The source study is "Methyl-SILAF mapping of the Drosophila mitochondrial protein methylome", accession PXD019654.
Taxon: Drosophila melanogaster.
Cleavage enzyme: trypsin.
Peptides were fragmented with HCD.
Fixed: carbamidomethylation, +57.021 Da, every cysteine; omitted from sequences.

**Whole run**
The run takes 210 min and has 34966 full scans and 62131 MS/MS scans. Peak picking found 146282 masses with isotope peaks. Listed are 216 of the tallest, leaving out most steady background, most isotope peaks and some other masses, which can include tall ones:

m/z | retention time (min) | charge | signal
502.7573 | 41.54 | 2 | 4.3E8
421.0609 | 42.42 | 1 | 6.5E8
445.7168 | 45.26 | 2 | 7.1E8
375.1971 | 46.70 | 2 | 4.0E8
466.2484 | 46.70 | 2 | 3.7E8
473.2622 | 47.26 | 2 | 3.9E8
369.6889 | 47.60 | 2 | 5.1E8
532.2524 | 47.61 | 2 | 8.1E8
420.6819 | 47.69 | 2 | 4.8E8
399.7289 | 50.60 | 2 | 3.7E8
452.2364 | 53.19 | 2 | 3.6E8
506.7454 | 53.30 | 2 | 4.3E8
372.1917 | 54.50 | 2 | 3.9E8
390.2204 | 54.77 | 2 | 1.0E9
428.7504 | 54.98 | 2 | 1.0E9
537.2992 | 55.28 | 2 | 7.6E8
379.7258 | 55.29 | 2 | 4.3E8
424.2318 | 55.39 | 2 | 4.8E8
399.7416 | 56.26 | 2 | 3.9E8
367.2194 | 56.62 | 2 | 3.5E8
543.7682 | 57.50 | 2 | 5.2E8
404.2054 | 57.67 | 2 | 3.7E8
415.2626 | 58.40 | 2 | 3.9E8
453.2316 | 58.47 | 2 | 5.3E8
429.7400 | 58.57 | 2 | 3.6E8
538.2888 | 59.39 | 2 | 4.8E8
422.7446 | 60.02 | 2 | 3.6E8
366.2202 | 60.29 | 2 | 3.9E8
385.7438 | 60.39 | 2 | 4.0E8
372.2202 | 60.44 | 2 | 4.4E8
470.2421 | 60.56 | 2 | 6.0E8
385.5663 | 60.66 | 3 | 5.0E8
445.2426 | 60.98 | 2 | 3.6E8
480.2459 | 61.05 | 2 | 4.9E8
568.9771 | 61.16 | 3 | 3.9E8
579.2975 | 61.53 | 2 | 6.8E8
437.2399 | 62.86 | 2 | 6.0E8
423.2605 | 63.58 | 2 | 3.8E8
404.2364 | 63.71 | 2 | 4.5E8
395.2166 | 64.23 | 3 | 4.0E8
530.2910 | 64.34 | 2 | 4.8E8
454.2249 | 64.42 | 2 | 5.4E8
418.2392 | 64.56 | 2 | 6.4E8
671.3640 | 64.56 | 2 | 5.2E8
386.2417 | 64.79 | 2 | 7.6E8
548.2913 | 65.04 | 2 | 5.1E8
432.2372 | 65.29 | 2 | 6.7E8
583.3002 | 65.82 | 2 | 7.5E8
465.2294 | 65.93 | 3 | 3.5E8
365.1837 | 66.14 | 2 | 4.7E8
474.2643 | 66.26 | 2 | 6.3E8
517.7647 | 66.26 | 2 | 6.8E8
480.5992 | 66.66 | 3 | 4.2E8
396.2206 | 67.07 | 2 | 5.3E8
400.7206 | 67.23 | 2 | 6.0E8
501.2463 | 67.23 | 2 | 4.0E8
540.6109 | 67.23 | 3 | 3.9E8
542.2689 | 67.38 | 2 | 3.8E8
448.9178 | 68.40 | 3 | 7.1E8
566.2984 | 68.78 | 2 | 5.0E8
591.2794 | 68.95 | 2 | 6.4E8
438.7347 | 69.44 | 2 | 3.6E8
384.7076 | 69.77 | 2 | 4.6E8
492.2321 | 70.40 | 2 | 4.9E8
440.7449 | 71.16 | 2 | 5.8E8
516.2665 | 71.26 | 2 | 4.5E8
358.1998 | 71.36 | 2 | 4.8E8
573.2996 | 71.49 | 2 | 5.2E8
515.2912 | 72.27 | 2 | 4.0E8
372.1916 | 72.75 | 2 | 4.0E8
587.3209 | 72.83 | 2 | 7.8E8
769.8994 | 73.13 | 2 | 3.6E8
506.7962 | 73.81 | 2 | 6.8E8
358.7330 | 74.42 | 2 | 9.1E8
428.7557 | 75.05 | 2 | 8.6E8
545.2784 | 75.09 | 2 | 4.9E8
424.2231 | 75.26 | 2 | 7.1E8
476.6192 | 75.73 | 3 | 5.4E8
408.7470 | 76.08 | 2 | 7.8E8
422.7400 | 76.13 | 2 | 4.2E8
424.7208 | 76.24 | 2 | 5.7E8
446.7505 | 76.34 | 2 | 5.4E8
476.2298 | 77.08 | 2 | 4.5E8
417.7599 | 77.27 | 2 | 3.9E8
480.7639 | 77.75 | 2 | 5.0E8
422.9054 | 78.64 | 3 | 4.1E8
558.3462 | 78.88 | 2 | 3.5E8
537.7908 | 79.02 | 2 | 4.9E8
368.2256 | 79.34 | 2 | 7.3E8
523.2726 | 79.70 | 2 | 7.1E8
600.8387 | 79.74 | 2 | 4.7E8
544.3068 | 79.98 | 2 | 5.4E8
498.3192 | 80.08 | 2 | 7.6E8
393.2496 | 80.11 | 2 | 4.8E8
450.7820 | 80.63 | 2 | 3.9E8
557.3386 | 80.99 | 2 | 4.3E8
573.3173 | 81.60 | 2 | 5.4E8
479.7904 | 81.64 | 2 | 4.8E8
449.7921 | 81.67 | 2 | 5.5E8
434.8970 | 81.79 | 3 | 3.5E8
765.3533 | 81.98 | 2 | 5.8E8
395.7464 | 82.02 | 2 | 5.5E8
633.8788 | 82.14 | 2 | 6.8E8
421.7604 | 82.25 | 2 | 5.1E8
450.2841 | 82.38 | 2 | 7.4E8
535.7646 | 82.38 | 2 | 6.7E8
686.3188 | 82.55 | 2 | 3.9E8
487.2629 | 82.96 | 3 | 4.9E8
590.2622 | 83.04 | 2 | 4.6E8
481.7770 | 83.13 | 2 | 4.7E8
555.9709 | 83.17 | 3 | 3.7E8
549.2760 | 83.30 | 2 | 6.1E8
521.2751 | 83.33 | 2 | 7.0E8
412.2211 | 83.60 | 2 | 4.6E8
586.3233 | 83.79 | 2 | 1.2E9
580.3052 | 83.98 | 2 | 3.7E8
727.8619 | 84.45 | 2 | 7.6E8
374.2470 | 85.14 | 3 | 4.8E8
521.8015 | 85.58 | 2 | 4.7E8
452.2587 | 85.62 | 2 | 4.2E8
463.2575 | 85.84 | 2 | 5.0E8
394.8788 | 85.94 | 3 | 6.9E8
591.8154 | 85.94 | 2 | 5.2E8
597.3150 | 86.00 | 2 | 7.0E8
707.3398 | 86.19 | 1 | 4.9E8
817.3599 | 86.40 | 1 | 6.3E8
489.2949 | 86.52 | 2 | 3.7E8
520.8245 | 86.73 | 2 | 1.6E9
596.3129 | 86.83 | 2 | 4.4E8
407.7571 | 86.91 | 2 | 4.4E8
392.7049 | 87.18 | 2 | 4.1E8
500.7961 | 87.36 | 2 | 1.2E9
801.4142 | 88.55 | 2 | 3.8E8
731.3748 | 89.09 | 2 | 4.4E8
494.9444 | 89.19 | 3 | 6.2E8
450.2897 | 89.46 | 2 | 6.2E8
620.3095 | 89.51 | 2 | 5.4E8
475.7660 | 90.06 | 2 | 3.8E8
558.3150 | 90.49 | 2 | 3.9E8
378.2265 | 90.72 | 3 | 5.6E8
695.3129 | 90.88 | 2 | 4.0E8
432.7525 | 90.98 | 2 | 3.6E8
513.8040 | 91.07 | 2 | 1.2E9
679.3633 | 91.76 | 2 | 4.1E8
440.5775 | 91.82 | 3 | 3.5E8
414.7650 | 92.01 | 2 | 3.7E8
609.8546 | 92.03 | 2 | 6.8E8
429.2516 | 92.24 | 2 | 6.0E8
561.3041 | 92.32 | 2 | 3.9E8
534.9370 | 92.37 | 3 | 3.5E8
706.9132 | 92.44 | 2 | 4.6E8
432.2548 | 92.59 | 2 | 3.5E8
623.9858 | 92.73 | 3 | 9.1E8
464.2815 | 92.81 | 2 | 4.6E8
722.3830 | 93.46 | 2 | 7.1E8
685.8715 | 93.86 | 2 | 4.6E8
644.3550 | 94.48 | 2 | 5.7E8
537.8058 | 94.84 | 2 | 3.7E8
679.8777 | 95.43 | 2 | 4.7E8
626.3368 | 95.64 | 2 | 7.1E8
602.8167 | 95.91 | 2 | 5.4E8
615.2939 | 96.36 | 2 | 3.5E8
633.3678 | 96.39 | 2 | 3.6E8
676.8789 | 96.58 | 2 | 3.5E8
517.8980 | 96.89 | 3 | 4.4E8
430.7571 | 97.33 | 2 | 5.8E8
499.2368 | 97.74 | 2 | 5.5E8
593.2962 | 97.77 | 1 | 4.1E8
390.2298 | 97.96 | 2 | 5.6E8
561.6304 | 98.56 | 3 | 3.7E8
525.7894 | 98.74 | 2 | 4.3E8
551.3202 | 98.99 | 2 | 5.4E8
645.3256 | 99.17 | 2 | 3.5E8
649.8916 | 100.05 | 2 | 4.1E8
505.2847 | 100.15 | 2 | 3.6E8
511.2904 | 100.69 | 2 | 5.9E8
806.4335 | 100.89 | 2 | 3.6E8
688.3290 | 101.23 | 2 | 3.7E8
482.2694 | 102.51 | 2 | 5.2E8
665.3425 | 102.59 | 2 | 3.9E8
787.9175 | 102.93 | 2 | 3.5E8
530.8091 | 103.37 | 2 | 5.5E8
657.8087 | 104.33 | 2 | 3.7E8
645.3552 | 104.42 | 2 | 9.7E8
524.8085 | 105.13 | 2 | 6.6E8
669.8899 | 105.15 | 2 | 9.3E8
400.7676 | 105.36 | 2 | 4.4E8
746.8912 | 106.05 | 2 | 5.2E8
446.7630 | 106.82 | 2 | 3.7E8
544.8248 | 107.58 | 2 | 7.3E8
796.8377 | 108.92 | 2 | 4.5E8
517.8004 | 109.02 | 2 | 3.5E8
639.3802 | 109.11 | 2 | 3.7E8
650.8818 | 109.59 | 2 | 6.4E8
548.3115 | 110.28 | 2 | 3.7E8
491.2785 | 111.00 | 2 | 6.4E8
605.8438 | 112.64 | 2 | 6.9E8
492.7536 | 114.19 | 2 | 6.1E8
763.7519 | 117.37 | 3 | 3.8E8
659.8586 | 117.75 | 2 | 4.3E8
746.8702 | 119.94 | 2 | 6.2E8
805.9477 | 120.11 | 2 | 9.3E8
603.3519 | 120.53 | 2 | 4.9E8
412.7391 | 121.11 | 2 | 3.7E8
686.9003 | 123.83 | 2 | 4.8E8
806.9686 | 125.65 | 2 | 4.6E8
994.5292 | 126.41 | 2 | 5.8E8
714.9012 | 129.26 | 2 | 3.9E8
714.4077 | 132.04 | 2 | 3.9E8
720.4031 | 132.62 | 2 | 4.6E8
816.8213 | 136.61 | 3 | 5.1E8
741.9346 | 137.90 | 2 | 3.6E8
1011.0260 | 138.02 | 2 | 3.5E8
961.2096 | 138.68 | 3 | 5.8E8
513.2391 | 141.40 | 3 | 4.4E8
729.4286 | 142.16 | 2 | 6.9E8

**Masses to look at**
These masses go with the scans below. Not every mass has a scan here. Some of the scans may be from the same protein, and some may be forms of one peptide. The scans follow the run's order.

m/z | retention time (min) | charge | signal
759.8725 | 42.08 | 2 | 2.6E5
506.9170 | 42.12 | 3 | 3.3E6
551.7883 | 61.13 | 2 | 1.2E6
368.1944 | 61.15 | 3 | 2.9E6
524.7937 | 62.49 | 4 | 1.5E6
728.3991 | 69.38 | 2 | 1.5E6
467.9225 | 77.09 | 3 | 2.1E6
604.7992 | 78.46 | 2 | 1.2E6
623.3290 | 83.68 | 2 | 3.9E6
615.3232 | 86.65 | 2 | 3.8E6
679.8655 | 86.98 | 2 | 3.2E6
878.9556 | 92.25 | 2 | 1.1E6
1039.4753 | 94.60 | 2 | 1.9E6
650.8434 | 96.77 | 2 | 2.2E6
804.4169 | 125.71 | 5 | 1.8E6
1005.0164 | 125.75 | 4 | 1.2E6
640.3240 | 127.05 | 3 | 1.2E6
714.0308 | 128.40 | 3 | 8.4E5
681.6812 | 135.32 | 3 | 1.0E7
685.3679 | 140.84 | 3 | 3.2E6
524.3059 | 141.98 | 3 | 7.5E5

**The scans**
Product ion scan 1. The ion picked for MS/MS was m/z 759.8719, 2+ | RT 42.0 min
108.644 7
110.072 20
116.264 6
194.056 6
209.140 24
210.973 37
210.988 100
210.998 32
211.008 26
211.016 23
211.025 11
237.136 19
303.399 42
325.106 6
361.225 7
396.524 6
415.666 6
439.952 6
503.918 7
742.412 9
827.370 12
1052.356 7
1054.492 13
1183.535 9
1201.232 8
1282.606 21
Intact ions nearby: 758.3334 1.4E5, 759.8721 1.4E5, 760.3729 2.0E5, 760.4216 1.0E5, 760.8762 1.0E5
Candidates: {"HVVEQVHEEQER": "90%"}
Peak identities: 110.072: H immonium | 209.140: a2 | 237.136: b2 | 827.370: y6 | 1054.492: y8 | 1183.535: y9 | 1282.606: y10

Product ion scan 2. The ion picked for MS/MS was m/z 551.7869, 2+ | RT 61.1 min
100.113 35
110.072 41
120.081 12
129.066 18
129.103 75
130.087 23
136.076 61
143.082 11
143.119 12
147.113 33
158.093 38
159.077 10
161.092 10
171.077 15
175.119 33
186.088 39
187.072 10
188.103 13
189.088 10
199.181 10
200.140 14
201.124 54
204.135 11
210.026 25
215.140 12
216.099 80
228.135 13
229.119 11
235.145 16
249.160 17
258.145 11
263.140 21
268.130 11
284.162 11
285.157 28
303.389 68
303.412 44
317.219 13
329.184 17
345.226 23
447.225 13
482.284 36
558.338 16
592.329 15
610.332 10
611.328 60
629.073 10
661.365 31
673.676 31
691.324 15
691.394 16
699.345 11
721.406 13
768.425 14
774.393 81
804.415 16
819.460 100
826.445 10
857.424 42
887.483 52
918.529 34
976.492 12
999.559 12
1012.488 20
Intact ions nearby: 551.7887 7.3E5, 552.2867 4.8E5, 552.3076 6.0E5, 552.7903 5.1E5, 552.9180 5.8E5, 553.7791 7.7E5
Candidates: {"TNLYEHGIR": "99%"}
Peak identities: 110.072: H immonium | 136.076: Y immonium | 158.093: y1-NH3 | 175.119: y1 | 188.103: a2 | 216.099: b2 | 329.184: b3 | 345.226: y3 | 482.284: y4 | 611.328: y5 | 774.393: y6 | 887.483: y7

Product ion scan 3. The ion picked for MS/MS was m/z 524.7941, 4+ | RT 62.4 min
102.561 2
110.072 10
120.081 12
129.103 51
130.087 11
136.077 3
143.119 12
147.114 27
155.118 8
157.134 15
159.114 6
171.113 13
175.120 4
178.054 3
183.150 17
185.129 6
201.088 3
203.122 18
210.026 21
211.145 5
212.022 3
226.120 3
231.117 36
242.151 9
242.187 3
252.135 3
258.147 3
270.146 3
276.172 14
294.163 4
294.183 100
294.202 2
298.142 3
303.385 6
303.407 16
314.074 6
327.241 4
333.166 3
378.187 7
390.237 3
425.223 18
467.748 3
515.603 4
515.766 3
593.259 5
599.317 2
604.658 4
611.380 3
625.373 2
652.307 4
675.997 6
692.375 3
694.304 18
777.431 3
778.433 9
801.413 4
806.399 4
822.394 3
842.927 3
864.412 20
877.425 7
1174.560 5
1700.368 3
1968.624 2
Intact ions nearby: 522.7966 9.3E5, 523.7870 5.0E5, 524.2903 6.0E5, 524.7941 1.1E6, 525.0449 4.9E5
Candidates: {"VAIPIGNKKPEAAAESEKDK picked at isotope +1": "90%"}
Peak identities: 129.103: y1-H2O | 130.087: y1-NH3 | 143.119: a2 | 147.114: y1 | 171.113: b2 | 390.237: y3 | 515.603: y14^3+ | 604.658: y17^3+ | 801.413: y15^2+ | 806.399: y7 | 877.425: y8 | 1174.560: y11

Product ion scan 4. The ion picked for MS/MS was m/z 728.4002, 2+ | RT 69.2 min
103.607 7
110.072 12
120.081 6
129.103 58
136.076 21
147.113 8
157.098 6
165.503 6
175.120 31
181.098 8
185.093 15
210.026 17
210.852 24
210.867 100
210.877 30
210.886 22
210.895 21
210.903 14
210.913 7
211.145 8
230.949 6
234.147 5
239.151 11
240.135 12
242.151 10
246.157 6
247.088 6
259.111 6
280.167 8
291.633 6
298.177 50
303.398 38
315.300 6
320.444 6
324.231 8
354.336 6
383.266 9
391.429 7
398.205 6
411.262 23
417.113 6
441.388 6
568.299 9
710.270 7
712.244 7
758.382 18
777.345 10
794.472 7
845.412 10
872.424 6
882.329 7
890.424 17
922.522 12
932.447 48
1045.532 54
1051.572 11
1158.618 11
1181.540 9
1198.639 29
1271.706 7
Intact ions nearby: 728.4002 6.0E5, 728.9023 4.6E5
Candidates: {"SPLIISSPNKEDR": "99%"}
Peak identities: 157.098: a2 | 175.120: y1 | 185.093: b2 | 280.167: b3-H2O | 298.177: b3 | 324.231: int. PLI | 383.266: a4 | 411.262: b4 | 758.382: y6 | 845.412: y7 | 932.447: y8 | 1045.532: y9 | 1158.618: y10 | 1271.706: y11

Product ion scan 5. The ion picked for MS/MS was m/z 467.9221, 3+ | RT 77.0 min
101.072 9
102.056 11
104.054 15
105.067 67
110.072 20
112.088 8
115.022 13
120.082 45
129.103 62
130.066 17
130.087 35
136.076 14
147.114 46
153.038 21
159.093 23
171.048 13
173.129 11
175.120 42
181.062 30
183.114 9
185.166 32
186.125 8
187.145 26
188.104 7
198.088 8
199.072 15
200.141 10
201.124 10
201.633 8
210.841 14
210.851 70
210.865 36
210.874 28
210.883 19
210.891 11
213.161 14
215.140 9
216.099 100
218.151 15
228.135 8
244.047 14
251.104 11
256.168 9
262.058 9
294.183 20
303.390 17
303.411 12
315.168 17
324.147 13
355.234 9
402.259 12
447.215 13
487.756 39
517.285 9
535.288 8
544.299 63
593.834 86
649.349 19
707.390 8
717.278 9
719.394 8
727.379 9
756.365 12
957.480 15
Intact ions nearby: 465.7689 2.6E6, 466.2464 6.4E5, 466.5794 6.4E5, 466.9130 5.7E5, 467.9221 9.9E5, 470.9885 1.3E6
Candidates: {"SQVISQLEDARR": "99%"}
Peak identities: 101.072: Q immonium | 102.056: E immonium | 112.088: R-NH3 immonium | 175.120: y1 | 188.104: a2 | 198.088: b2-H2O | 199.072: b2-NH3 | 201.633: y3^2+ | 216.099: b2 | 315.168: b3 | 402.259: y3 | 487.756: y8^2+ | 517.285: y4 | 544.299: y9^2+ | 593.834: y10^2+ | 649.349: y11-NH3^2+ | 957.480: y8-NH3

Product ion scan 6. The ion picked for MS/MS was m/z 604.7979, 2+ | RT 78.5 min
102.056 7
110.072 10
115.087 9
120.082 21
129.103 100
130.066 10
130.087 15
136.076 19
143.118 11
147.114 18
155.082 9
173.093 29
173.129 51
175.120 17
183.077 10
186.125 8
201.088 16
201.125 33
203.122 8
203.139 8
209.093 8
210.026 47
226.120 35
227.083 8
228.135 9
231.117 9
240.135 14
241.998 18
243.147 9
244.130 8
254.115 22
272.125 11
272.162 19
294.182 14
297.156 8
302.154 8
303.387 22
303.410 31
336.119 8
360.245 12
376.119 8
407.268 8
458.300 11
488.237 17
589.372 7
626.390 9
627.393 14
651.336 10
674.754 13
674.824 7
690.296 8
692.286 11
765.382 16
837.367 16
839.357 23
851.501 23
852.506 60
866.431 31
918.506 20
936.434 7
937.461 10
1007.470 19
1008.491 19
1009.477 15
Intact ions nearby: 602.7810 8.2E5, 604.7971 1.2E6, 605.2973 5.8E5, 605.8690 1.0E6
Candidates: {"EAAATNEDIFK": "99%"}
Peak identities: 102.056: a1 | 120.082: F immonium | 129.103: y1-H2O | 130.087: y1-NH3 | 147.114: y1 | 173.093: a2 | 183.077: b2-H2O | 201.088: b2 | 244.130: a3 | 254.115: b3-H2O | 272.125: b3 | 294.182: y2 | 407.268: y3 | 651.336: y5 | 765.382: y6 | 866.431: y7 | 937.461: y8

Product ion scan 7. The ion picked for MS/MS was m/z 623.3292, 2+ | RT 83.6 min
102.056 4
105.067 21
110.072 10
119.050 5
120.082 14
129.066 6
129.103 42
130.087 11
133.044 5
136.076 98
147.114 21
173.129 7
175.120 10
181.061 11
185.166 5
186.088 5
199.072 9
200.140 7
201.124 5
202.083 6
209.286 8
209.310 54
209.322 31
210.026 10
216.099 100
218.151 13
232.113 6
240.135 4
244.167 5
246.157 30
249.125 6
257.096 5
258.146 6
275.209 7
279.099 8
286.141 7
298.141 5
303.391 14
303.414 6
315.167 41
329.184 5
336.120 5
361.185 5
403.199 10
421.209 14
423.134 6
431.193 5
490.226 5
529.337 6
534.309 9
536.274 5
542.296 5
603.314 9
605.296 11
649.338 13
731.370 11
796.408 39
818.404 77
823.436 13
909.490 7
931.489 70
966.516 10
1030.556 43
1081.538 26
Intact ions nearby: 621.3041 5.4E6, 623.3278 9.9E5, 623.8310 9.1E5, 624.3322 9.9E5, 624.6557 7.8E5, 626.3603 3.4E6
Compared with scan 5, the neutral mass is about 156.10 Da lighter. The peaks in common include that scan's b2, b3 and y1. Moved by the same mass: scan 5's y3 to 246.157 (y2 here), y4 to 361.185 (y3 here).
Candidates: {"SQVISQLEDAR": "99%"}
Peak identities: 102.056: E immonium | 175.120: y1 | 199.072: b2-NH3 | 216.099: b2 | 246.157: y2 | 298.141: b3-NH3 | 315.167: b3 | 329.184: int. ISQ | 361.185: y3 | 490.226: y4 | 603.314: y5 | 731.370: y6 | 818.404: y7 | 931.489: y8 | 1030.556: y9

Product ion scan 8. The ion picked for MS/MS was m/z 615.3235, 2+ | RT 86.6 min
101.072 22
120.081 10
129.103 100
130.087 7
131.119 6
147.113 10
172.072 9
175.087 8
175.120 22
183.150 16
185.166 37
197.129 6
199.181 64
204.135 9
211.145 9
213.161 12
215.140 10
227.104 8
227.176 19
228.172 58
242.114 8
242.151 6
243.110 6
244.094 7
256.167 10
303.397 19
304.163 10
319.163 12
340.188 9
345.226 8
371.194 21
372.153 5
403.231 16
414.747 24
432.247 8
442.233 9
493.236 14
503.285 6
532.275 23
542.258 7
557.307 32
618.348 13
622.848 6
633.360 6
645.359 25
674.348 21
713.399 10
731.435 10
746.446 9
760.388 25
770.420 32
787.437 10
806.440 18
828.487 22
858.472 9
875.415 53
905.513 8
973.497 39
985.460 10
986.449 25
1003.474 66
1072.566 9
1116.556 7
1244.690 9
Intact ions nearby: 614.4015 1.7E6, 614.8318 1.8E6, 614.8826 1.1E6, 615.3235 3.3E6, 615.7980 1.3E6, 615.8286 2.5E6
Candidates: {"LLQDDLEVER": "99%"}
Peak identities: 101.072: Q immonium | 175.120: y1 | 199.181: a2 | 227.176: b2 | 304.163: y2 | 403.231: y3 | 493.236: y8-H2O^2+ | 532.275: y4 | 645.359: y5 | 760.388: y6 | 875.415: y7 | 985.460: y8-H2O | 986.449: y8-NH3 | 1003.474: y8 | 1116.556: y9

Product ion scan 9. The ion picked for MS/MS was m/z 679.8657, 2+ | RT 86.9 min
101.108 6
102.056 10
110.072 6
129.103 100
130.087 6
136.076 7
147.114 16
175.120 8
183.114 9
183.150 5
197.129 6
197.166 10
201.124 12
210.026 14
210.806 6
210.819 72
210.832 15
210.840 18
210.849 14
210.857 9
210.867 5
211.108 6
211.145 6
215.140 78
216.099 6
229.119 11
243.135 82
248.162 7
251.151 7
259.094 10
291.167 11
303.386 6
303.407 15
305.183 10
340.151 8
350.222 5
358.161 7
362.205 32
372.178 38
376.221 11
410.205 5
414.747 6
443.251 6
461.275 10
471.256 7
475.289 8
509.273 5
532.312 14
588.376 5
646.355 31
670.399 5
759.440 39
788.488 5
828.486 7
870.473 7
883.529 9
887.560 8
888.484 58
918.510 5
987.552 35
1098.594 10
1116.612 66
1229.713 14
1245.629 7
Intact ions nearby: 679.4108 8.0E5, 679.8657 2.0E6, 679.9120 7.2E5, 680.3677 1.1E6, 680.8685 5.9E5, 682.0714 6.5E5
Candidates: {"LEEVELNAVAGSK": "99%"}
Peak identities: 101.108: K immonium | 102.056: E immonium | 129.103: y1-H2O | 130.087: y1-NH3 | 147.114: y1 | 201.124: int. EV-CO | 211.108: int. EV-H2O | 215.140: a2 | 216.099: int. AGS | 229.119: int. EV | 243.135: b2 | 259.094: int. EE | 291.167: y3 | 340.151: int. EEV-H2O | 358.161: int. EEV | 362.205: y4 | 372.178: b3 | 461.275: y5 | 532.312: y6 | 646.355: y7 | 759.440: y8 | 870.473: y9-H2O | 888.484: y9 | 987.552: y10 | 1098.594: y11-H2O | 1245.629: y12

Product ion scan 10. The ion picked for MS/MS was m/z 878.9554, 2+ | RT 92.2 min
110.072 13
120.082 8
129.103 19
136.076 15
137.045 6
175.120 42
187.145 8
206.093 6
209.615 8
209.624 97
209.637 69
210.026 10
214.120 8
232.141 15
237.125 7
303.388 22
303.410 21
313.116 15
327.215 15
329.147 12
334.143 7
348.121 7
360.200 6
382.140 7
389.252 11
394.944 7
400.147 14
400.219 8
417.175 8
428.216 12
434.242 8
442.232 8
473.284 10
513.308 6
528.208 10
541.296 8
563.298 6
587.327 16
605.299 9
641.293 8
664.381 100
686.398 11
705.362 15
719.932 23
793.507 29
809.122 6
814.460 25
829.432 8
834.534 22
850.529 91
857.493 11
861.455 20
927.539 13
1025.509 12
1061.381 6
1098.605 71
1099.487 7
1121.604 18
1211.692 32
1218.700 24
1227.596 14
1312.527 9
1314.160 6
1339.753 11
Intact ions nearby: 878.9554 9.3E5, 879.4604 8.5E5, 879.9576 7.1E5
Candidates: {"ESNSQIGNIQVNLQGR": "99%"}
Peak identities: 175.120: y1 | 232.141: y2 | 313.116: b3-H2O | 360.200: y3 | 400.147: b4-H2O | 417.175: int. SNSQ | 473.284: y4 | 528.208: b5-H2O | 541.296: y10-NH3^2+ | 587.327: y5 | 641.293: b6-H2O | 686.398: y6 | 814.460: y7 | 927.539: y8 | 1098.605: y10 | 1211.692: y11 | 1339.753: y12

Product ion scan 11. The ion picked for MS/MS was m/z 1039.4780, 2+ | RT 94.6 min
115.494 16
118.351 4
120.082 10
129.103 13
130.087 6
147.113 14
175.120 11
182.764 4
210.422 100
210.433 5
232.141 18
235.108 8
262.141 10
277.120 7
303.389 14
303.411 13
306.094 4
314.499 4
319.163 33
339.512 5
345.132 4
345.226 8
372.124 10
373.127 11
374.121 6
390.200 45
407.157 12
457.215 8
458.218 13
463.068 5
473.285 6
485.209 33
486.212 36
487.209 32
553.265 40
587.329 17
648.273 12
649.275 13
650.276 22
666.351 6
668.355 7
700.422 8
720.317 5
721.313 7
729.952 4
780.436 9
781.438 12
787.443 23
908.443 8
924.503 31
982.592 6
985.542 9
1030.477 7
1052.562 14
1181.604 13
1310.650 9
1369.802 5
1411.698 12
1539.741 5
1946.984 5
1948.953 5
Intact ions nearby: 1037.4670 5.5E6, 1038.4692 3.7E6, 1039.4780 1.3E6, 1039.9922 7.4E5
Candidates: {"FDFEQTEEQHSINQIGR": "90%"}
Peak identities: 120.082: F immonium | 175.120: y1 | 232.141: y2 | 235.108: a2 | 345.226: y3 | 473.285: y4 | 587.329: y5 | 787.443: y7 | 908.443: y15^2+ | 924.503: y8 | 1030.477: precursor-H2O^2+ | 1052.562: y9 | 1181.604: y10 | 1310.650: y11 | 1411.698: y12

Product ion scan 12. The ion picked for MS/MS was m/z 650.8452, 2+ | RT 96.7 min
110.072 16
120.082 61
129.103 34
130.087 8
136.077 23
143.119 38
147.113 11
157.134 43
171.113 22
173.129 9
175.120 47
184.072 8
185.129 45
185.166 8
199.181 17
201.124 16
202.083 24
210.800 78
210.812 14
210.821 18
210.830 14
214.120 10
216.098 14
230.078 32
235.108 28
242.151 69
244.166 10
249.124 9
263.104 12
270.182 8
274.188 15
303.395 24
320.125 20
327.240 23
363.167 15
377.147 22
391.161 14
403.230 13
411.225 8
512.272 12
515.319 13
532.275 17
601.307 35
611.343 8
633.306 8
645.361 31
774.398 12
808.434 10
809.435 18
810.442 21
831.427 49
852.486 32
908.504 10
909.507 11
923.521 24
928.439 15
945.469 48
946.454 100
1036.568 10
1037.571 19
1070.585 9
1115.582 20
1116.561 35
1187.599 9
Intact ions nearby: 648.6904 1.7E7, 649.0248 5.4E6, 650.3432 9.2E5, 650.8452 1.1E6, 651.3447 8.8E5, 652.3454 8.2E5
Candidates: {"LAGLN(+0.98)GELEEVR": "90%"}
Peak identities: 157.134: a2 | 175.120: y1 | 185.129: b2 | 242.151: b3 | 274.188: y2 | 403.230: y3 | 532.275: y4 | 645.361: y5 | 774.398: y6 | 831.427: y7 | 928.439: y8-H2O | 946.454: y8 | 1116.561: y10 | 1187.599: y11

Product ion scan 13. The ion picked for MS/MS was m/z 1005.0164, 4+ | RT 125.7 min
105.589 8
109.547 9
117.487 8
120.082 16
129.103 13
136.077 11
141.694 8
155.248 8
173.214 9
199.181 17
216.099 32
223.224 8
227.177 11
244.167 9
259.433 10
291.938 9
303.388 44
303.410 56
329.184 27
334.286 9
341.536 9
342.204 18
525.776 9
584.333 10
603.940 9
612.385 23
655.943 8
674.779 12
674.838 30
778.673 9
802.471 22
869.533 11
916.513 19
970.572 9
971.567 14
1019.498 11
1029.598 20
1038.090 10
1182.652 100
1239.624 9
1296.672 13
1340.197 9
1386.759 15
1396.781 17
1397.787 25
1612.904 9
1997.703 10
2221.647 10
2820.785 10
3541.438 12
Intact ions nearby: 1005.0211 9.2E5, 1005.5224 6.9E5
Candidates: {"SQLLTGQAGHSSGMYGLHQGVHNFNVLPDTGSLPNLIR picked at isotope +1": "55%"}
Peak identities: 120.082: F immonium | 136.077: Y immonium | 216.099: b2 | 329.184: b3 | 612.385: y5 | 970.572: y9 | 971.567: y9 13C | 1182.652: y11

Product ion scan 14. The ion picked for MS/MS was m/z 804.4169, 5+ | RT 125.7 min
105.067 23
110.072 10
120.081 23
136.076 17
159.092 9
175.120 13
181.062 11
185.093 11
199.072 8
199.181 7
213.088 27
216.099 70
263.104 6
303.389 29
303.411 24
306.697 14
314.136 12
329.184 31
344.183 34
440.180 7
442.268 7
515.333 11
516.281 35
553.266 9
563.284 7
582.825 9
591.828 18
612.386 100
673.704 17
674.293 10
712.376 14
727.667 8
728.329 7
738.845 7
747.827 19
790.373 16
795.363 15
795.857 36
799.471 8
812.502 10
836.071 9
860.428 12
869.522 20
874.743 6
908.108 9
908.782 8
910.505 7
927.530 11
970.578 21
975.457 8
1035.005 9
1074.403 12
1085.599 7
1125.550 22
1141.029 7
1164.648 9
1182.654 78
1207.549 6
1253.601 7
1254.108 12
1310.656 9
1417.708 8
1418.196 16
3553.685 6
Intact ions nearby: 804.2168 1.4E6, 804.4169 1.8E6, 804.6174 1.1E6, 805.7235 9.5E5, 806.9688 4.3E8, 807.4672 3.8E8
Candidates: {"SQLLTGQAGHSSGMYGLHQGVHNFNVLPDTGSLPNLIR picked at isotope +2": "75%", "SQLLTGQAGHSSGMYGLHQGVHNFN(+0.98)VLPDTGSLPNLIR picked at isotope +1": "5%"}
A deamidated peptide is hard to tell from a heavier isotope of the unmodified one.
Peak identities, taking the likeliest candidate: 110.072: H immonium | 120.081: F immonium | 136.076: Y immonium | 175.120: y1 | 185.093: int. PD-CO | 199.072: b2-NH3 | 213.088: int. PD | 216.099: b2 | 306.697: y5^2+ | 314.136: int. PDT | 329.184: b3 | 442.268: b4 | 515.333: y4 | 582.825: y11-H2O^2+ | 591.828: y11^2+ | 612.386: y5 | 812.502: y7 | 869.522: y8 | 874.743: b25^3+ | 970.578: y9 | 1085.599: y10 | 1164.648: y11-H2O | 1182.654: y11 | 1417.708: b27^2+

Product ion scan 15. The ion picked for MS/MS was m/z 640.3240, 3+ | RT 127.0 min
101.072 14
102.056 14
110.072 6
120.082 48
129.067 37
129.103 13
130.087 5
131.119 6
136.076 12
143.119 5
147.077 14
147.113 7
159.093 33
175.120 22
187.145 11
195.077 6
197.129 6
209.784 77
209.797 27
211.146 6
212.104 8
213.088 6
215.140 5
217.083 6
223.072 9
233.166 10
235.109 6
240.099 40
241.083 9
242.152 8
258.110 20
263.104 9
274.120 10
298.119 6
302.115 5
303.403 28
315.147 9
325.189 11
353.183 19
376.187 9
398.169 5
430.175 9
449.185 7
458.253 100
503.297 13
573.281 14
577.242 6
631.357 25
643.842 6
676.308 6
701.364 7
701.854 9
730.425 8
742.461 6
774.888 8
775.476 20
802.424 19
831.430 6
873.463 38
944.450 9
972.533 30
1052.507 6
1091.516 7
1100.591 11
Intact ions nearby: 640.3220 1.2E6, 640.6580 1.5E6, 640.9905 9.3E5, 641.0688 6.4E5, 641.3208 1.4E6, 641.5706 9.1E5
Candidates: {"EQLFDWQVATKDPWR": "99%"}
Peak identities: 101.072: Q immonium | 102.056: a1 | 120.082: F immonium | 159.093: W immonium | 175.120: y1 | 213.088: int. DP | 235.109: int. FD-CO | 240.099: b2-H2O | 241.083: b2-NH3 | 242.152: int. QL | 258.110: b2 | 263.104: int. FD | 274.120: int. DW-CO | 302.115: int. DW | 315.147: int. WQ | 353.183: b3-H2O | 376.187: int. LFD | 430.175: int. DWQ | 449.185: int. FDW | 458.253: y3 | 573.281: y4 | 577.242: int. FDWQ | 643.842: y10^2+ | 774.888: y12^2+ | 802.424: y6 | 831.430: y13^2+ | 873.463: y7 | 972.533: y8 | 1100.591: y9

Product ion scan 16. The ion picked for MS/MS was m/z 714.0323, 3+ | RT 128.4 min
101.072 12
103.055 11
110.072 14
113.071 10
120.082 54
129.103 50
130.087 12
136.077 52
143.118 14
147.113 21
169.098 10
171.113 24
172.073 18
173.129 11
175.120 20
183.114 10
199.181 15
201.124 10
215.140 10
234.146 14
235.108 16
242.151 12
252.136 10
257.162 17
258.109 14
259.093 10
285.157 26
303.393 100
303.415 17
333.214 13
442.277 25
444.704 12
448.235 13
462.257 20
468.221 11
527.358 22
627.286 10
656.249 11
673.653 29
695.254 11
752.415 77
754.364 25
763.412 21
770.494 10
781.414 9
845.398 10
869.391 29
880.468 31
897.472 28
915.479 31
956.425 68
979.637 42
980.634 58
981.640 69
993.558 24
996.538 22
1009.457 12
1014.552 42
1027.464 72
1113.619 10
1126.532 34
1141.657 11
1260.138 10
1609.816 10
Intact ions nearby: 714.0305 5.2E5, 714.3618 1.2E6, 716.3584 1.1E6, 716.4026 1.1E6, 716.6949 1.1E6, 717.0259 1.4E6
Candidates: {"SKLEQELSVVASDYEEVSK": "98%"}
Peak identities: 101.072: Q immonium | 129.103: y1-H2O | 130.087: y1-NH3 | 136.077: Y immonium | 147.113: y1 | 234.146: y2 | 333.214: y3 | 462.257: y4 | 754.364: y6 | 869.391: y7 | 897.472: b8-H2O | 915.479: b8 | 956.425: y8 | 996.538: b9-H2O | 1009.457: y9-H2O | 1014.552: b9 | 1027.464: y9 | 1113.619: b10 | 1126.532: y10

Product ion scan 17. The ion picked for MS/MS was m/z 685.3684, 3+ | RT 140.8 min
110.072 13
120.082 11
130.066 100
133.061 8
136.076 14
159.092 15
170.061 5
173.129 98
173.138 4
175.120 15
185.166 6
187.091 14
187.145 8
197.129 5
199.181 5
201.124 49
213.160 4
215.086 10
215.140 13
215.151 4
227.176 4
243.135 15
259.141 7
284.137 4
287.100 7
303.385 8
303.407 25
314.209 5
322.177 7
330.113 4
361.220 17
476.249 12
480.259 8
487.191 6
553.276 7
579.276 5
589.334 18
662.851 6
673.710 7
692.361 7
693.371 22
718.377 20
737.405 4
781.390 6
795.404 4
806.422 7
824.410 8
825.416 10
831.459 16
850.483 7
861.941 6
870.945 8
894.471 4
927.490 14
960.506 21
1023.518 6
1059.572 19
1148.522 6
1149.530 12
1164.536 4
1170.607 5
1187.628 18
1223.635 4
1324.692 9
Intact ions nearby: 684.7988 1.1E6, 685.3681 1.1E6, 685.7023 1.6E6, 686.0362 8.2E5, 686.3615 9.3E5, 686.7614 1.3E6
Candidates: {"SLLESSLHQVEIELDSVR": "99%"}
Peak identities: 110.072: H immonium | 173.129: a2 | 175.120: y1 | 199.181: int. LL-CO | 201.124: b2 | 215.140: int. LE-CO | 227.176: int. LL | 243.135: int. LE | 314.209: b3 | 361.220: y3 | 476.249: y4 | 589.334: y5 | 662.851: y11^2+ | 718.377: y6 | 806.422: y14^2+ | 831.459: y7 | 861.941: y15-H2O^2+ | 870.945: y15^2+ | 927.490: y16^2+ | 960.506: y8 | 1059.572: y9 | 1170.607: y10-NH3 | 1187.628: y10 | 1223.635: b11 | 1324.692: y11

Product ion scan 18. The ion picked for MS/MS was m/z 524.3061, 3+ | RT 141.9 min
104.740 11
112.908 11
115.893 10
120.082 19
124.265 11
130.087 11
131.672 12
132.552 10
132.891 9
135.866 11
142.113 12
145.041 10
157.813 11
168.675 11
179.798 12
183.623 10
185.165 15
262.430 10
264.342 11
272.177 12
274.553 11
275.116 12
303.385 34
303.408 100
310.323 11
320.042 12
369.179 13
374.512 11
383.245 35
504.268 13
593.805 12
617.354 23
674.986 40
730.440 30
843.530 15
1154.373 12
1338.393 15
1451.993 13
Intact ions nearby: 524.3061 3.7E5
Candidates: {"LASEVEVLIIDLEK": "90%"}
Peak identities: 130.087: y1-NH3 | 504.268: y4 | 617.354: y5 | 730.440: y6 | 843.530: y7

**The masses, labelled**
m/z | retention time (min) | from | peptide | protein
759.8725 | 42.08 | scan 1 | HVVEQVHEEQER | Prm
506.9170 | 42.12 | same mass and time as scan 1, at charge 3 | HVVEQVHEEQER | Prm
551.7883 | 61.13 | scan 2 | TNLYEHGIR | Sgsh
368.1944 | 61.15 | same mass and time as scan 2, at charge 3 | TNLYEHGIR | Sgsh
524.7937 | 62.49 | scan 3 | VAIPIGNKKPEAAAESEKDK picked at isotope +1 | Rtnl1
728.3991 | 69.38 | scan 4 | SPLIISSPNKEDR | Sgsh
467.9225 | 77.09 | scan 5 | SQVISQLEDARR | Prm
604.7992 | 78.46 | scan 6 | EAAATNEDIFK | Rtnl1
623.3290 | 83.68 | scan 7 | SQVISQLEDAR | Prm
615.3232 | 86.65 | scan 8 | LLQDDLEVER | Prm
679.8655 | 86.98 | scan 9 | LEEVELNAVAGSK | Prm
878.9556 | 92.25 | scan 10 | ESNSQIGNIQVNLQGR | Arlr
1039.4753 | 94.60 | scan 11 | FDFEQTEEQHSINQIGR | Sgsh
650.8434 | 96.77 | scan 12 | LAGLN(+0.98)GELEEVR | Prm
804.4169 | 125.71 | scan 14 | SQLLTGQAGHSSGMYGLHQGVHNFNVLPDTGSLPNLIR picked at isotope +2 (uncertain) | Sgsh, if the peptide is right
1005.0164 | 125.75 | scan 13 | SQLLTGQAGHSSGMYGLHQGVHNFNVLPDTGSLPNLIR picked at isotope +1 (uncertain) | Sgsh, if the peptide is right
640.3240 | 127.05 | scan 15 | EQLFDWQVATKDPWR | Sgsh
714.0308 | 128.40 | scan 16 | SKLEQELSVVASDYEEVSK | Prm
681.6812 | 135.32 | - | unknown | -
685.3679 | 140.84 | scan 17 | SLLESSLHQVEIELDSVR | Prm
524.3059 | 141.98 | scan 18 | LASEVEVLIIDLEK | Prm

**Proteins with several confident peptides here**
- Scans 1, 5, 7, 8, 9, 12, 16, 17 and 18: 9 peptides of Paramyosin, long form (Prm, P35415). These scans cover residues 46-55, 235-246, 256-273, 350-363, 608-619, 658-676, 694-705 and 727-739 of its 879 residues.
- Scans 2, 4, 11 and 15: 4 peptides of N-sulfoglucosamine sulfohydrolase (Sgsh, Q9VE24). These scans cover residues 135-151, 286-307 and 465-479 of its 524 residues. Scans 13 and 14 may belong here too.
- Scans 3 and 6: 2 peptides of Reticulon-like protein (Rtnl1, E1JHT6). These scans cover residues 11-21 and 588-607 of its 607 residues.